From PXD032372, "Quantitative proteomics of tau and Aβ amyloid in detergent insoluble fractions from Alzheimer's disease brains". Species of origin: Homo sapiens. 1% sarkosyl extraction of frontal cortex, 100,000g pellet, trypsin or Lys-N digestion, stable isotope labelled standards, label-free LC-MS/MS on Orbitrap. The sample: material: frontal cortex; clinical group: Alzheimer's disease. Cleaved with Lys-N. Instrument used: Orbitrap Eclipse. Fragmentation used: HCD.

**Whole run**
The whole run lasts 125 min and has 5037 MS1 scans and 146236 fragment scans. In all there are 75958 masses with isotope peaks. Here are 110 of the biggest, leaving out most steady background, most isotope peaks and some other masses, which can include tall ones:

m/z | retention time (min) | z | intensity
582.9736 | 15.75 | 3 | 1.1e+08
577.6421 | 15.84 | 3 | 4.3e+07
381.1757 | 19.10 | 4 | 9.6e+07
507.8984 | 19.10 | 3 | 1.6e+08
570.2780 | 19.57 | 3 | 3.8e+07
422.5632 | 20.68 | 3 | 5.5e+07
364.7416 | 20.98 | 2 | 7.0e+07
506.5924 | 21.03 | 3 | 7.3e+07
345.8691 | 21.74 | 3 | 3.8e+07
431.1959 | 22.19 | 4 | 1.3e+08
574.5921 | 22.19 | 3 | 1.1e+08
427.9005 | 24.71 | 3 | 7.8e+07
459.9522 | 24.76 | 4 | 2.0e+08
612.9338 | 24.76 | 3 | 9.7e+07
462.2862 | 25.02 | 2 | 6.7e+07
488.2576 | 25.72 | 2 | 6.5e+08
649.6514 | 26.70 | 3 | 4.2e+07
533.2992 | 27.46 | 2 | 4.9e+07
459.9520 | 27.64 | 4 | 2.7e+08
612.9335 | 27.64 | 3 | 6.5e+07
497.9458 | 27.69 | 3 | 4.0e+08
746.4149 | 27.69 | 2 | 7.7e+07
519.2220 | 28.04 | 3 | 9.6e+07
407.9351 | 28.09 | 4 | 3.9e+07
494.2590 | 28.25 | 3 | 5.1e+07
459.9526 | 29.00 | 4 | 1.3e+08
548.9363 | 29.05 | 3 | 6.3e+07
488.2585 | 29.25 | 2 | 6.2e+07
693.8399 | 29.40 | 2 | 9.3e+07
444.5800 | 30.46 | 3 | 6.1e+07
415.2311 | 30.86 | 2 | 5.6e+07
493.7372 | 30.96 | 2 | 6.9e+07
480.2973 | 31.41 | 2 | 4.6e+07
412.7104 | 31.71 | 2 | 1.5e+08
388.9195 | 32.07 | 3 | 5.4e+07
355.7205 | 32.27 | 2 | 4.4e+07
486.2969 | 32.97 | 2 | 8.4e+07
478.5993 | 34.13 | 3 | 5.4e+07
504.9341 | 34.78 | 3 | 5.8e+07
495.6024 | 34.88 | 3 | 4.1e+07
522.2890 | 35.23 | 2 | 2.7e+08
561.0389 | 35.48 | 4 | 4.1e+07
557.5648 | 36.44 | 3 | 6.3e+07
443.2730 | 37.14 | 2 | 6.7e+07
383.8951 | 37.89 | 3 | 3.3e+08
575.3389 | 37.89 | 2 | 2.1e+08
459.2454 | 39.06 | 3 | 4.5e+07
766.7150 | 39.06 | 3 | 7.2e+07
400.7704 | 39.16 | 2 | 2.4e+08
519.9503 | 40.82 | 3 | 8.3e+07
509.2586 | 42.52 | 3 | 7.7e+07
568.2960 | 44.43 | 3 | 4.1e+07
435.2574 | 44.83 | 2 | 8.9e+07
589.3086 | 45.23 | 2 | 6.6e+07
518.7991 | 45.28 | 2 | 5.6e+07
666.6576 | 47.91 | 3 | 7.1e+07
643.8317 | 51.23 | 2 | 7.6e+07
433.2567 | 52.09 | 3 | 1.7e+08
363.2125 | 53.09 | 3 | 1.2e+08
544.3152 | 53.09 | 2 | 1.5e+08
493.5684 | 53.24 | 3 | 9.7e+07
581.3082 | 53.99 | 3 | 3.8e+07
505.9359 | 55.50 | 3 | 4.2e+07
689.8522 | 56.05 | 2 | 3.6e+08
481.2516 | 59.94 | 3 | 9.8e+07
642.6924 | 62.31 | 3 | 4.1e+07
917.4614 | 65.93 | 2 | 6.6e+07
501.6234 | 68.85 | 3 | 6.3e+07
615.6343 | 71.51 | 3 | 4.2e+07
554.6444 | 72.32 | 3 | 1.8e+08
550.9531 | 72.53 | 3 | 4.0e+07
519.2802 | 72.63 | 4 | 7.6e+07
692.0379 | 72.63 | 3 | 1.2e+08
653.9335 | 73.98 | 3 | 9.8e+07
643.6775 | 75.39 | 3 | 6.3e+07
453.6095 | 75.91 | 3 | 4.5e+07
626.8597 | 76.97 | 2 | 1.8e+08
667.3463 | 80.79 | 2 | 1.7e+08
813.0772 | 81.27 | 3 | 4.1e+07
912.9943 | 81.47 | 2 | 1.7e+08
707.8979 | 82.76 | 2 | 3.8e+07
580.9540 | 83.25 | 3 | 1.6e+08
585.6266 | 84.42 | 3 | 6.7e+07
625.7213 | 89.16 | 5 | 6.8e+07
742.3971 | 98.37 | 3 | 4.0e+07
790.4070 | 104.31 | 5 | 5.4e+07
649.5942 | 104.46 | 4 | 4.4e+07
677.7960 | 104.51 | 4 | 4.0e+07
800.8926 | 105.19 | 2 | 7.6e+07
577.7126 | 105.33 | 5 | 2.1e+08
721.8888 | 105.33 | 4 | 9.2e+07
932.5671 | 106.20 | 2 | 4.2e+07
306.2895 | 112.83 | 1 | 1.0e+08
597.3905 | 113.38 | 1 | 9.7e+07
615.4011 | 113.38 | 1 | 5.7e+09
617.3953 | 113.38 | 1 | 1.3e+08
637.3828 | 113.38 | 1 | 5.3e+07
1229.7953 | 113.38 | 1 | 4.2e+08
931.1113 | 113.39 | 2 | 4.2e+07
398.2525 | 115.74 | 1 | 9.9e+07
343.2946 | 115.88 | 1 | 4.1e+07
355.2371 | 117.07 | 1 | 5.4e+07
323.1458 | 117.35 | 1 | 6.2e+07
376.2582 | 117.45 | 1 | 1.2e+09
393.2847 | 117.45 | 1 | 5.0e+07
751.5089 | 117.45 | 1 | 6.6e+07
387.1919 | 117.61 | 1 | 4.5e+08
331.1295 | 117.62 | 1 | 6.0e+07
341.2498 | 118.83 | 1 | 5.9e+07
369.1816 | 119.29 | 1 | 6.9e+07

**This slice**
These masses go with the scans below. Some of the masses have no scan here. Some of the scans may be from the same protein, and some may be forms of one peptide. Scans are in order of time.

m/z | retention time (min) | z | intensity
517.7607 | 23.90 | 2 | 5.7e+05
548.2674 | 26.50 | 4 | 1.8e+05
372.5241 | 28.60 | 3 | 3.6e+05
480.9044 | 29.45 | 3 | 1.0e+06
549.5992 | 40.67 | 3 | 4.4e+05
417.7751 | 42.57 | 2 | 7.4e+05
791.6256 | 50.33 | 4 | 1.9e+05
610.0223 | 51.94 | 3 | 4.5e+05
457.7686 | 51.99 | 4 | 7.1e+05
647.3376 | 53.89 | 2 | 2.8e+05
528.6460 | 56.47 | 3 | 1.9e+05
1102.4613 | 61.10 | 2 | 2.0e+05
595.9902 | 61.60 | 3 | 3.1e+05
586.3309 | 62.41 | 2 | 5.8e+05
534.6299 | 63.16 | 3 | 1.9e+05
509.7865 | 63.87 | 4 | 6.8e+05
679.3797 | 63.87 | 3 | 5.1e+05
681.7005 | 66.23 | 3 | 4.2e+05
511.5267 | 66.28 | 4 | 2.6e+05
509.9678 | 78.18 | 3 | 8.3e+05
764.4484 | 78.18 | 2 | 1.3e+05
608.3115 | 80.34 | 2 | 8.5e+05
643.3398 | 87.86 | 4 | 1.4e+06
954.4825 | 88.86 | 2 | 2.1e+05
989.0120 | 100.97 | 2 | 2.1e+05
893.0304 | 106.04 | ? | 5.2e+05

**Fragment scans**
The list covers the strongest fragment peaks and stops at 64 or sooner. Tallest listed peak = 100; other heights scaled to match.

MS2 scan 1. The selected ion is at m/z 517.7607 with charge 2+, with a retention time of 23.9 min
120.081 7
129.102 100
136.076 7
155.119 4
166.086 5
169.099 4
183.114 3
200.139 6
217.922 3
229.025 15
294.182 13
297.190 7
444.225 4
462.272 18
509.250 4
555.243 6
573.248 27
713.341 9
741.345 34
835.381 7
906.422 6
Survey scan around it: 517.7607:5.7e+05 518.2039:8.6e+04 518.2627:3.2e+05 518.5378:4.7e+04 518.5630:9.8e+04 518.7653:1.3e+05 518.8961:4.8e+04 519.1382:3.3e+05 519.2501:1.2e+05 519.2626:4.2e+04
Plausible peptides:
1. KAEEDPAKF | very high, 99%
Protein: Phosphatidylinositol transfer protein alpha isoform (PITPNA, Q00169)
Annotated peaks: immonium F 120.081; y1 166.086; int. PA 169.099; b2-NH3 183.114; b2 200.139; y2 294.182; int. PAK 297.190; y4 462.272; p-NH3^2+ 509.250; b5-H2O 555.243; b5 573.248; b7 741.345; y7 835.381; y8 906.422

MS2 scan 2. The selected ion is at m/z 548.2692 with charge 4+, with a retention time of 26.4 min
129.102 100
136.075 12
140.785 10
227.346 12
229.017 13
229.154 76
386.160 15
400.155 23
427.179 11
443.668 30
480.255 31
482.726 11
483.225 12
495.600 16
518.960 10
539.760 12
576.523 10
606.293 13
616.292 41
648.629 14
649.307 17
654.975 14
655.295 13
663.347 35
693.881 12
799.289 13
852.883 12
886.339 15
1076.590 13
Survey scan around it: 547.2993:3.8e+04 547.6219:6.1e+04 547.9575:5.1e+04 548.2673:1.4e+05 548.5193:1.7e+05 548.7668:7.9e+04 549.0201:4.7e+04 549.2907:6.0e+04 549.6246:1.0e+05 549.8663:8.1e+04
Plausible peptides:
1. KEEDC[+57.0215]HSPTSKPPKPDQPL | low, 60%
Protein: Eukaryotic translation initiation factor 4B (EIF4B, P23588), if the peptide is right
Annotated peaks: y2 229.154; b6^2+ 400.155; b7^2+ 443.668; int. PPKPDQ 663.347; b6 799.289; b7 886.339

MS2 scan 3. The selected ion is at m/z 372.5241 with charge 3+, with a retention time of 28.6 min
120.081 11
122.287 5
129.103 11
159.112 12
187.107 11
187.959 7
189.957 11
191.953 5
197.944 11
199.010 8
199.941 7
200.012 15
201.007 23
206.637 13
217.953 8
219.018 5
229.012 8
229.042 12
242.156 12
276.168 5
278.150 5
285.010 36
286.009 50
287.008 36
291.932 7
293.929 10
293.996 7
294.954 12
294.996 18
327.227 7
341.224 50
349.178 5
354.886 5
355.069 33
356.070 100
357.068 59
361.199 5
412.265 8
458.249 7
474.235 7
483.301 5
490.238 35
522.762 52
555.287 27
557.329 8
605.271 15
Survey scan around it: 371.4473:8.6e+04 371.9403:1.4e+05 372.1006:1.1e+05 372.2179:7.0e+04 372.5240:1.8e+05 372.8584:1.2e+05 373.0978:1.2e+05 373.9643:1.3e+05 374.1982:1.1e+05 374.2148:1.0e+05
Plausible peptides: unassigned

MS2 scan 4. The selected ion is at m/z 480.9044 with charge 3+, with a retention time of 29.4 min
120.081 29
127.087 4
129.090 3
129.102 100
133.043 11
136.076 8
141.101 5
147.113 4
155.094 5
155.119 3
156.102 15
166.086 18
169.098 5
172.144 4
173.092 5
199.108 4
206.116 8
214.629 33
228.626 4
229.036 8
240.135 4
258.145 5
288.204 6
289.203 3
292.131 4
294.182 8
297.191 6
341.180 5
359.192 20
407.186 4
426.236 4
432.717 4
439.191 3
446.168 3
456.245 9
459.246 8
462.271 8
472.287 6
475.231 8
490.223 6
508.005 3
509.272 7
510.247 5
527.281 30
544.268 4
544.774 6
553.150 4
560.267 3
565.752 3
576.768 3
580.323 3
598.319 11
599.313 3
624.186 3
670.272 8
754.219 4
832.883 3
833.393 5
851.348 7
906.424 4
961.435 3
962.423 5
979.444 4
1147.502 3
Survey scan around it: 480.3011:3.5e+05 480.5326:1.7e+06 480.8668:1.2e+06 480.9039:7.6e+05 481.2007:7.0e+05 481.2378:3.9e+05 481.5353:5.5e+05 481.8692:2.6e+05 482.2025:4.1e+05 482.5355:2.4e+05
Compared with scan 1, this peptide measures about 406.18 Da heavier. Shared peaks include that scan's y1, y2, y4 and y8. Shifted by that mass: that scan's b5 to 979.444 (b8 here).
Plausible peptides:
1. KDYKAEEDPAKF | high, 90%
Protein: Phosphatidylinositol transfer protein alpha isoform (PITPNA, Q00169)
Annotated peaks: immonium F 120.081; immonium Y 136.076; y1 166.086; y2 294.182; int. PAK 297.191; b3 407.186; y4 462.271; p-NH3^3+ 475.231; b8^2+ 490.223; y5-NH3 560.267; b10-NH3^2+ 565.752; y8 906.424; b8-H2O 961.435; b8-NH3 962.423; b8 979.444

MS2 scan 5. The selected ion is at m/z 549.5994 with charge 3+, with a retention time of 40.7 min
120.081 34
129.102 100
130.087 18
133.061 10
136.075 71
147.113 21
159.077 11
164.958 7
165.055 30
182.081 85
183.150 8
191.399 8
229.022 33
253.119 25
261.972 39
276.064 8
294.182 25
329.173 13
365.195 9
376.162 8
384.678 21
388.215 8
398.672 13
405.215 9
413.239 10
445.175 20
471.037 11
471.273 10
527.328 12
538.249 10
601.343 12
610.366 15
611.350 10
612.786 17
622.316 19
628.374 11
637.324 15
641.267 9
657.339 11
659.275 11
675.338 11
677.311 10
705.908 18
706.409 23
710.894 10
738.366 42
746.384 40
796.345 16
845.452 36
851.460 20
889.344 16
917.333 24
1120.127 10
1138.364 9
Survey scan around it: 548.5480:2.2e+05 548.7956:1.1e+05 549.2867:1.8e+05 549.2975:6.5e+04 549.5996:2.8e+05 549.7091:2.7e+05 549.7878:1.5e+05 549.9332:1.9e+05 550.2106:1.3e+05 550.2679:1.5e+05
Plausible peptides:
1. KDC[+57.0215]PTGHLTVDEFK | very high, 99%
Protein: Hippocalcin-like protein 1 (HPCAL1, P37235)
Annotated peaks: immonium F 120.081; y1-H2O 129.102; y1-NH3 130.087; y1 147.113; y2 294.182; a3 376.162; b7^2+ 398.672; y3-H2O 405.215; y4 538.249; b11^2+ 612.786; y11^2+ 622.316; y5 637.324; b6-H2O 641.267; b6 659.275; b12^2+ 677.311; y6 738.366; b7 796.345; y7 851.460

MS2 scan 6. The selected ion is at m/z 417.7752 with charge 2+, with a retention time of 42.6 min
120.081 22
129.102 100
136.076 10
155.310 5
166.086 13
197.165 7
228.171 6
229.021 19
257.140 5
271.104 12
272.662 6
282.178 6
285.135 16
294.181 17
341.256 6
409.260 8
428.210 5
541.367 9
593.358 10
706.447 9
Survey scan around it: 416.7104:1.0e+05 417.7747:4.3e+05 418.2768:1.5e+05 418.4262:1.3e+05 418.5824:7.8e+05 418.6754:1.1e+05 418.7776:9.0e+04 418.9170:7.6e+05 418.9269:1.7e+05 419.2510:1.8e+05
Plausible peptides:
1. KLVTVKF | very high, 98%
Protein: Phosphatidylinositol transfer protein alpha isoform (PITPNA, Q00169) (or a close relative)
Annotated peaks: immonium F 120.081; y1 166.086; y2 294.181; b3 341.256; p-NH3^2+ 409.260; b5 541.367; y5 593.358; y6 706.447

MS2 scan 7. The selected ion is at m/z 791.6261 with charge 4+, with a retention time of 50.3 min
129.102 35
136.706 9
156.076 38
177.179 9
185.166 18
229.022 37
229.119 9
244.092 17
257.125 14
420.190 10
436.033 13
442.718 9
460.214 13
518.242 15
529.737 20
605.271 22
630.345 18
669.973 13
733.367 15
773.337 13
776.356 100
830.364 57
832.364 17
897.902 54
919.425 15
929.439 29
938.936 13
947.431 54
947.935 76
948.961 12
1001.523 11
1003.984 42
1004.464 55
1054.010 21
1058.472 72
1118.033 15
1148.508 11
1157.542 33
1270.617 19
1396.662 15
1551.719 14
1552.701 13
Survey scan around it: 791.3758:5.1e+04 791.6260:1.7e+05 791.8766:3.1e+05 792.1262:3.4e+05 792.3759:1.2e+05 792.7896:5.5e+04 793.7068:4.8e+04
Plausible peptides:
1. KNETGGGEGVEVLVNEPYEKDGEKGQYTH | very high, 99%
Protein: Phosphatidylinositol transfer protein alpha isoform (PITPNA, Q00169)
Annotated peaks: y1 156.076; int. VE 229.119; int. NE 244.092; y2 257.125; y3 420.190; y8^2+ 460.214; b11^2+ 529.737; y5 605.271; y6 733.367; b8 773.337; y13^2+ 776.356; b9 830.364; y14-NH3^2+ 832.364; y15^2+ 897.902; y8 919.425; b10 929.439; y16-NH3^2+ 938.936; y16^2+ 947.431; y16^2+ iso1 947.935; y17^2+ 1003.984; b11 1058.472; y19^2+ 1118.033; b12 1157.542; b13 1270.617; y26^2+ 1396.662; y13 1551.719

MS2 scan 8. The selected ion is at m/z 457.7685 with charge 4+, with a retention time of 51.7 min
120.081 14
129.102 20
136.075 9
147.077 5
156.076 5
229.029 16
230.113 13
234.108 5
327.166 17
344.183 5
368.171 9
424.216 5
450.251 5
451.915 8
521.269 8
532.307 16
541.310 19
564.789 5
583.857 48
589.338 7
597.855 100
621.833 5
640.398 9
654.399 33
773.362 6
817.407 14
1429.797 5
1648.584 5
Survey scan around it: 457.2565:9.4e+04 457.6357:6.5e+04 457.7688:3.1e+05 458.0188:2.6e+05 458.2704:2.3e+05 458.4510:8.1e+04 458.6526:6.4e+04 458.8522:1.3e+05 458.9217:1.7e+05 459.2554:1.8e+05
Plausible peptides:
1. KPRTARGGGLSLLPPPPGG | high, 90%
Protein: Adaptin ear-binding coat-associated protein 1 (NECAP1, Q8NC96)
Annotated peaks: y3 230.113; y4 327.166; y5 424.216; y6 521.269; b11-H2O^2+ 532.307; b11^2+ 541.310; b12-NH3^2+ 589.338; b12^2+ 597.855; b13^2+ 654.399; y16-NH3 1429.797

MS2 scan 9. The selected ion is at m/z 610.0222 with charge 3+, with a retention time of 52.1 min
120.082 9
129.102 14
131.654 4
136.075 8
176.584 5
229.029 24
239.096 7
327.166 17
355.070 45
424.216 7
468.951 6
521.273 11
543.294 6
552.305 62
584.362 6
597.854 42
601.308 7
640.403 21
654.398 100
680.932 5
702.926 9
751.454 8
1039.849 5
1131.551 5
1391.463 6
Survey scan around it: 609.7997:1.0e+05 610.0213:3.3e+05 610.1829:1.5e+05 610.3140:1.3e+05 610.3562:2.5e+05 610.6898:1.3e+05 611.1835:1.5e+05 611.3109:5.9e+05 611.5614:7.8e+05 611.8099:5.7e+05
Same neutral mass as scan 8, at another charge and at about the same time. Shared peaks include that scan's b12^2+, b13^2+, y4, y5 and y6.
Plausible peptides:
1. KPRTARGGGLSLLPPPPGG | low, 60%
Protein: Adaptin ear-binding coat-associated protein 1 (NECAP1, Q8NC96), if the peptide is right
Annotated peaks: y4 327.166; y5 424.216; y6 521.273; b12^2+ 597.854; b13^2+ 654.398; b14^2+ 702.926; b15^2+ 751.454

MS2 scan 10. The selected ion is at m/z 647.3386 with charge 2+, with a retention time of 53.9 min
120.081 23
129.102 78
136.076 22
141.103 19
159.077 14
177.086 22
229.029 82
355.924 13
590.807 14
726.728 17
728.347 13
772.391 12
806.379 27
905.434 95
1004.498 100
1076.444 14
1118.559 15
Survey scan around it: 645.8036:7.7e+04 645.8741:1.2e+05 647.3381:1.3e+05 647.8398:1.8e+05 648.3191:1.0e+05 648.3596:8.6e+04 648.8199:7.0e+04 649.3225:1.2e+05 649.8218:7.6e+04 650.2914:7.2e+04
Plausible peptides:
1. KFQGEDTVVIAS | high, 90%
Protein: Kinesin-1 heavy chain (KIF5B, P33176)
Annotated peaks: immonium F 120.081; y2-H2O 159.077; y2 177.086; b7 806.379; b8 905.434; b9 1004.498

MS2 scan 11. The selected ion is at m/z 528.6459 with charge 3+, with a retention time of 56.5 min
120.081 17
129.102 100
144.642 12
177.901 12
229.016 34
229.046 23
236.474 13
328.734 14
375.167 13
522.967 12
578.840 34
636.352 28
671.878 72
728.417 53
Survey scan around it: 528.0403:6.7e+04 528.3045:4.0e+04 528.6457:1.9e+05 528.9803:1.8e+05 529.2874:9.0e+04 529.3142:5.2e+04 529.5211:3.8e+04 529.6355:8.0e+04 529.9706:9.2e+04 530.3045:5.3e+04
Plausible peptides:
1. KLADQSGLDVIRIR | high, 90%
Protein: Large ribosomal subunit protein mL43 (MRPL43, Q8N983)
Annotated peaks: y5^2+ 328.734; p-NH3^3+ 522.967; y10^2+ 578.840; y11^2+ 636.352; y12^2+ 671.878; y13^2+ 728.417

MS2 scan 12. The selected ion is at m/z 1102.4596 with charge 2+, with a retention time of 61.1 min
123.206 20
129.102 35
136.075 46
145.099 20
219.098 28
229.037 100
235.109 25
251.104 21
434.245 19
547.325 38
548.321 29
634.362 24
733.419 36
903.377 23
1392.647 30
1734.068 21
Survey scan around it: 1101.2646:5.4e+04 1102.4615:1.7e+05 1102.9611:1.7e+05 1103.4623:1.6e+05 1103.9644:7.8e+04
Plausible peptides:
1. KYAALSVDGEDENEGEDYAE | high, 90%
Protein: Eukaryotic translation initiation factor 4B (EIF4B, P23588)
Annotated peaks: immonium Y 136.075; y2 219.098; int. YA 235.109; b4 434.245; b5 547.325; b6 634.362; b7 733.419; b17-NH3^2+ 903.377; b13 1392.647

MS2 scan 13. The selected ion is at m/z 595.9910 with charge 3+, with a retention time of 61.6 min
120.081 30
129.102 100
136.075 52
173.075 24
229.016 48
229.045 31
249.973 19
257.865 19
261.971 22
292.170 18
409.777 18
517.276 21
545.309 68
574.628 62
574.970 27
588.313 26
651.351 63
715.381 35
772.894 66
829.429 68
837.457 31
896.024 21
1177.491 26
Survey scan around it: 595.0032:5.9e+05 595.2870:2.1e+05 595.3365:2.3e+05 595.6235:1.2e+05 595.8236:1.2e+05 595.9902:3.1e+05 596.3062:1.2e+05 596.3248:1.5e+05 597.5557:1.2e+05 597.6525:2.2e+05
Plausible peptides:
1. KLDQPDWTGRLRITS | high, 90%
Protein: Adaptin ear-binding coat-associated protein 1 (NECAP1, Q8NC96)
Annotated peaks: y9^2+ 545.309; y11^2+ 651.351; y12^2+ 715.381; y13^2+ 772.894; y14^2+ 829.429

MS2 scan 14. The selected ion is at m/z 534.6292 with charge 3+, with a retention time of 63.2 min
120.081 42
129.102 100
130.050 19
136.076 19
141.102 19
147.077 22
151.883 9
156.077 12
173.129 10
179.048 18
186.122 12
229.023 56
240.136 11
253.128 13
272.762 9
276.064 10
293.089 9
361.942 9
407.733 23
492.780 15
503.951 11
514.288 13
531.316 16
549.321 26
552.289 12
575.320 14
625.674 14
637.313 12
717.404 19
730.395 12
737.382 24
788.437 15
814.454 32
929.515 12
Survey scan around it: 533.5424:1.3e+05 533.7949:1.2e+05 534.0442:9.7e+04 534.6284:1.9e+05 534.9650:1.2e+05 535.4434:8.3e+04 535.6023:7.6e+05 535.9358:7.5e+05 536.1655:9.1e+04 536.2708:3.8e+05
Plausible peptides:
1. KGLFEVNPWKREV | very high, 98%
Protein: Adipocyte plasma membrane-associated protein (APMAP, Q9HDC9)
Annotated peaks: immonium F 120.081; b3-H2O^2+ 141.102; b2 186.122; y6^2+ 407.733; y8^2+ 514.288; y4 531.316; b5 575.320; y5 717.404; y12^2+ 737.382; b7 788.437; y6 814.454

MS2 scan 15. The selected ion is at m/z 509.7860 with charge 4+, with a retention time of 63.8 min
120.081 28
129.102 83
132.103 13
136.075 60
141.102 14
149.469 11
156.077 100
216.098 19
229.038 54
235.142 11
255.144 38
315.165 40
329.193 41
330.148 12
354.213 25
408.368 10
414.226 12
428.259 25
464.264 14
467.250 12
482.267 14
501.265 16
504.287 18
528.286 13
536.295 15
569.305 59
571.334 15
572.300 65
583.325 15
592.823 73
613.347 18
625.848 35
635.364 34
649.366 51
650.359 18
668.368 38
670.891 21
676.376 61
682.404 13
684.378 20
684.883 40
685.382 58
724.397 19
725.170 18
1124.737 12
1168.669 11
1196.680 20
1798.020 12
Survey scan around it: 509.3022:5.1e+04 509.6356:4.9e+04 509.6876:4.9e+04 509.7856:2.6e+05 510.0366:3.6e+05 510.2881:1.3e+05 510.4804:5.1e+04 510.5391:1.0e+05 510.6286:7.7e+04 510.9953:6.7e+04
Plausible peptides:
1. KADLSGITGARNLAVSQVVH | very high, 99%
Protein: Alpha-1-antichymotrypsin (SERPINA3, P01011)
Annotated peaks: y1 156.077; int. SQ 216.098; y2 255.144; b3 315.165; y3 354.213; y4-H2O 464.264; y4 482.267; y5 569.305; b6 572.300; b12^2+ 592.823; y12^2+ 625.848; b13^2+ 649.366; y6-H2O 650.359; y6 668.368; y13^2+ 676.376; b14^2+ 684.883; b7 685.382; y14-NH3^2+ 724.397

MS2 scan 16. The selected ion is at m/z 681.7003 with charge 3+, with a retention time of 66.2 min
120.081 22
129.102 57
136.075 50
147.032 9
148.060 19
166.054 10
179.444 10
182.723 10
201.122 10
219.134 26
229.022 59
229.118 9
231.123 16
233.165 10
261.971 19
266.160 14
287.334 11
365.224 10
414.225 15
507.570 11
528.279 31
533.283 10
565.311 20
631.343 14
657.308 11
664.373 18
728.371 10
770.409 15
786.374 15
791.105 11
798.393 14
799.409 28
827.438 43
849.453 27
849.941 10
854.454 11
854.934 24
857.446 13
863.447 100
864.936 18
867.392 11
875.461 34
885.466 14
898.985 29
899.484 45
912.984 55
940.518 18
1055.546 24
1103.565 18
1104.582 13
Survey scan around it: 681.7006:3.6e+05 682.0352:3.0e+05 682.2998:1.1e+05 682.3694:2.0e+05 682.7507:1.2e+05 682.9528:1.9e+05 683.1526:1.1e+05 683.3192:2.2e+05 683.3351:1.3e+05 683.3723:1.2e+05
Plausible peptides:
1. KHVEAVYIDIADRSQVLS | very high, 99%
Protein: Phosphatidylinositol transfer protein alpha isoform (PITPNA, Q00169)
Annotated peaks: immonium Y 136.075; y2-H2O 201.122; y2 219.134; int. VE 229.118; b2 266.160; b3 365.224; b7^2+ 414.225; b9^2+ 528.279; y5 533.283; b5 565.311; b6 664.373; b14^2+ 799.409; b7 827.438; b15-H2O^2+ 854.454; b15-NH3^2+ 854.934; y8-H2O 857.446; b15^2+ 863.447; y8 875.461; b16^2+ 912.984; b8 940.518; b9 1055.546; y10 1103.565

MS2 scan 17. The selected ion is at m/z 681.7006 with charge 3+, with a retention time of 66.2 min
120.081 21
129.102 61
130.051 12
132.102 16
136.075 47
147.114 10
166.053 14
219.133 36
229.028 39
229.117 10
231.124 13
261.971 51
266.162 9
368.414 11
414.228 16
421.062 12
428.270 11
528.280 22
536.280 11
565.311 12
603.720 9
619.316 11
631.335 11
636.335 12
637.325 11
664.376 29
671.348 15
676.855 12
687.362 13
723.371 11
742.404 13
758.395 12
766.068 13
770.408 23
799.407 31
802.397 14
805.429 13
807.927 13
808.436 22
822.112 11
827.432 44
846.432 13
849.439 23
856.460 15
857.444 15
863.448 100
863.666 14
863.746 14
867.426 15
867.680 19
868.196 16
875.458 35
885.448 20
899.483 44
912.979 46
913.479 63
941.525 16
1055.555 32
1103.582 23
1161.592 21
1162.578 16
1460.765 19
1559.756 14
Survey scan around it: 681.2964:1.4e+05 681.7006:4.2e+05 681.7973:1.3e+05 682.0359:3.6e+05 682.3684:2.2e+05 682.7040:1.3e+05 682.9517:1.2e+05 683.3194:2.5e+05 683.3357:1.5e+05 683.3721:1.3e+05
The same precursor as scan 16 and at about the same time. The peaks in common include that scan's b9, b9^2+, b14^2+, b15^2+, b16^2+, y2, y8 and y10.
Plausible peptides:
1. KHVEAVYIDIADRSQVLS | very high, 99%
Protein: Phosphatidylinositol transfer protein alpha isoform (PITPNA, Q00169)
Annotated peaks: immonium Y 136.075; y2 219.133; b2 266.162; b7^2+ 414.228; b9^2+ 528.280; b5 565.311; b6 664.376; b14^2+ 799.407; b7 827.432; y8-H2O 857.444; b15^2+ 863.448; y8 875.458; b16^2+ 912.979; b16^2+ iso1 913.479; b9 1055.555; y10 1103.582; y13-H2O 1460.765

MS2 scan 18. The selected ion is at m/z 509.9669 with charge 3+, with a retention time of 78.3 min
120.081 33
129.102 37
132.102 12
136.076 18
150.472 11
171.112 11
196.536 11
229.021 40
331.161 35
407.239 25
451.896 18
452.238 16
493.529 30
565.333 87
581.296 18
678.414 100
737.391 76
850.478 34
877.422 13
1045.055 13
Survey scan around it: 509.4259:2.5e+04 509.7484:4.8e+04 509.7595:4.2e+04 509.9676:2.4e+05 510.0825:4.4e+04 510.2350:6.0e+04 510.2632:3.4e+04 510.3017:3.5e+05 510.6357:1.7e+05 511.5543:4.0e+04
Plausible peptides:
1. KEPPLLLGVLHPNT | high, 90%
Protein: Adipocyte plasma membrane-associated protein (APMAP, Q9HDC9)
Annotated peaks: int. LG 171.112; y3 331.161; int. GVLH 407.239; b5 565.333; y5 581.296; b6 678.414; y7 737.391; y8 850.478

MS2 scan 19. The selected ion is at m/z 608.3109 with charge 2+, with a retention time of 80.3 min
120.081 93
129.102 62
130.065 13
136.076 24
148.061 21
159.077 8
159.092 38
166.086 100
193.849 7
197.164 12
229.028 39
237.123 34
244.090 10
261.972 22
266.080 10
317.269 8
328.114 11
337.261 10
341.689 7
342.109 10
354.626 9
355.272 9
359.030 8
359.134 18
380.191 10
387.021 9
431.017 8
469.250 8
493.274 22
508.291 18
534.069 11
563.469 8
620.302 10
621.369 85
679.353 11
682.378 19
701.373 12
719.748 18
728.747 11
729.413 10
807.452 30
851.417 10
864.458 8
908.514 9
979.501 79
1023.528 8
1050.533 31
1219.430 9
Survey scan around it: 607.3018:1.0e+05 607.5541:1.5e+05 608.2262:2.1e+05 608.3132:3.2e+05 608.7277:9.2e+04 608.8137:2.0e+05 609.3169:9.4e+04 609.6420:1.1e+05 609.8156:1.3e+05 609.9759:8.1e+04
Plausible peptides:
1. KPGGPALWGDAF | very high, 99%
Protein: Protein NipSnap homolog 3A (NIPSNAP3A, Q9UFN0) (or a close relative)
Annotated peaks: immonium F 120.081; immonium W 159.092; y1 166.086; y2 237.123; int. WGD 359.134; int. PGGPA 380.191; int. PGGPAL 493.274; b6 508.291; b7 621.369; b8 807.452; b9 864.458; b10 979.501; b11 1050.533

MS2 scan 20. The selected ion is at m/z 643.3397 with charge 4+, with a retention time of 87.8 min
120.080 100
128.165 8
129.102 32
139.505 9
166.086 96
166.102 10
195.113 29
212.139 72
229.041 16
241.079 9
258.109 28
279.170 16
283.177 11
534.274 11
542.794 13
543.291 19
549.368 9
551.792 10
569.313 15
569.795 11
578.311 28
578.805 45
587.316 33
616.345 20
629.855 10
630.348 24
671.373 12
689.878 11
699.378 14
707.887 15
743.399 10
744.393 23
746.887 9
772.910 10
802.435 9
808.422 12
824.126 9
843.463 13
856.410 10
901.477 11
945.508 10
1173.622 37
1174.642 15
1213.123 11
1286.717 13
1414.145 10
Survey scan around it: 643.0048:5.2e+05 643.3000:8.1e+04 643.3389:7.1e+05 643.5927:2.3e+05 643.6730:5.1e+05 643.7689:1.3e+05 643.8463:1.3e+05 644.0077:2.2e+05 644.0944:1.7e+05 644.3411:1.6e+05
Plausible peptides:
1. KRQLEESVDALSEELVQLRAQE | high, 90%
Protein: Kinesin-1 heavy chain (KIF5B, P33176)
Annotated peaks: y2-H2O 258.109; b9-H2O^2+ 534.274; b9^2+ 543.291; b10-H2O^2+ 569.795; b10^2+ 578.805; y5 616.345; y12-NH3^2+ 699.378; y12^2+ 707.887; y13^2+ 743.399; y6 744.393; b21^3+ 808.422; y7 843.463; y21-NH3^2+ 1213.123

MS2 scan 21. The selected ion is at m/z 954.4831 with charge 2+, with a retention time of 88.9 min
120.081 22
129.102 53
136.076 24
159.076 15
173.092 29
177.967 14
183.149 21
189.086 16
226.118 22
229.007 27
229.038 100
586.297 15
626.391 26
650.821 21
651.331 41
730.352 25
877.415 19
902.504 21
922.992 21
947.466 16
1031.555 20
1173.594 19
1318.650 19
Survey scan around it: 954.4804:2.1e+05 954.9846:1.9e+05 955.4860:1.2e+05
Plausible peptides:
1. KAVLDVFEEGTEASAATAV | low, 60%
Protein: Alpha-1-antichymotrypsin (SERPINA3, P01011), if the peptide is right
Annotated peaks: immonium F 120.081; b11-H2O^2+ 586.297; b6 626.391; b12-H2O^2+ 650.821; b12-NH3^2+ 651.331; b14-NH3^2+ 730.352; y10 877.415; b8 902.504; b9 1031.555; b12 1318.650

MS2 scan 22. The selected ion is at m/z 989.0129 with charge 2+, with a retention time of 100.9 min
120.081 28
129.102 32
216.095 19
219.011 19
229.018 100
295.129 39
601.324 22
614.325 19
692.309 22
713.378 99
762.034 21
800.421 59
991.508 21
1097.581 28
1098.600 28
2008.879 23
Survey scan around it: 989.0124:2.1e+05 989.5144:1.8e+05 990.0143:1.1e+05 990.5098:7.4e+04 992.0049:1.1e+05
Plausible peptides:
1. KLDADAVSPTVSQLSAVFE | high, 90%
Protein: Neurabin-2 (PPP1R9B, Q96SB3)
Annotated peaks: immonium F 120.081; y2 295.129; b6 614.325; b7 713.378; b8 800.421; b11 1097.581

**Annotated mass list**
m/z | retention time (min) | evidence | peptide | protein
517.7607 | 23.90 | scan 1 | KAEEDPAKF | PITPNA
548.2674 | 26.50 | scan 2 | KEEDC[+57.0215]HSPTSKPPKPDQPL (uncertain) | EIF4B, if the peptide is right
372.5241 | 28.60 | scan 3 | unknown | -
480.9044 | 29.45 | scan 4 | KDYKAEEDPAKF | PITPNA
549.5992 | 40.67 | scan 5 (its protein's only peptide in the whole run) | KDC[+57.0215]PTGHLTVDEFK | HPCAL1 (rests on one peptide)
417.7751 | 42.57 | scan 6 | KLVTVKF | PITPNA (or a close relative)
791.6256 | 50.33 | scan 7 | KNETGGGEGVEVLVNEPYEKDGEKGQYTH | PITPNA
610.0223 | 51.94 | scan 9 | KPRTARGGGLSLLPPPPGG (uncertain) | NECAP1, if the peptide is right
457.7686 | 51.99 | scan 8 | KPRTARGGGLSLLPPPPGG | NECAP1
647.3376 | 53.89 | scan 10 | KFQGEDTVVIAS | KIF5B
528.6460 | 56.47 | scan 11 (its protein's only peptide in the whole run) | KLADQSGLDVIRIR | MRPL43 (rests on one peptide)
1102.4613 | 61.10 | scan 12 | KYAALSVDGEDENEGEDYAE | EIF4B
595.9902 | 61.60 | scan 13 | KLDQPDWTGRLRITS | NECAP1
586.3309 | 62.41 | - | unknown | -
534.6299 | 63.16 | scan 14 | KGLFEVNPWKREV | APMAP
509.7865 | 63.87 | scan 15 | KADLSGITGARNLAVSQVVH | SERPINA3
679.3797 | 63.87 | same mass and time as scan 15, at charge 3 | KADLSGITGARNLAVSQVVH | SERPINA3
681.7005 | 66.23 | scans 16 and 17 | KHVEAVYIDIADRSQVLS | PITPNA
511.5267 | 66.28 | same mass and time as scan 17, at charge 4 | KHVEAVYIDIADRSQVLS | PITPNA
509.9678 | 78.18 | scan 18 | KEPPLLLGVLHPNT | APMAP
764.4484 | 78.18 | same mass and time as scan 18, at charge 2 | KEPPLLLGVLHPNT | APMAP
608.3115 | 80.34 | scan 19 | KPGGPALWGDAF | NIPSNAP3A (or a close relative)
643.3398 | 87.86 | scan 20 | KRQLEESVDALSEELVQLRAQE | KIF5B
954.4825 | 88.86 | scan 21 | KAVLDVFEEGTEASAATAV (uncertain) | SERPINA3, if the peptide is right
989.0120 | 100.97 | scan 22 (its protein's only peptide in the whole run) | KLDADAVSPTVSQLSAVFE | PPP1R9B (rests on one peptide)
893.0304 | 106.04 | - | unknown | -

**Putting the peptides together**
- Scans 1, 4, 6, 7, 16 and 17: 5 peptides of Phosphatidylinositol transfer protein alpha isoform (PITPNA, Q00169). These scans cover residues 31-59, 134-163 and 194-200 of its 270 residues. 1 of the peptides could also come from a close relative.
- Scans 8 and 13: 2 peptides of Adaptin ear-binding coat-associated protein 1 (NECAP1, Q8NC96). These scans cover residues 37-51 and 175-193 of its 275 residues. Scan 9 may belong here too.
- Scans 10 and 20: 2 peptides of Kinesin-1 heavy chain (KIF5B, P33176). These scans cover residues 32-43 and 657-678 of its 963 residues.
- Scans 14 and 18: 2 peptides of Adipocyte plasma membrane-associated protein (APMAP, Q9HDC9). These scans cover residues 73-86 and 170-182 of its 416 residues.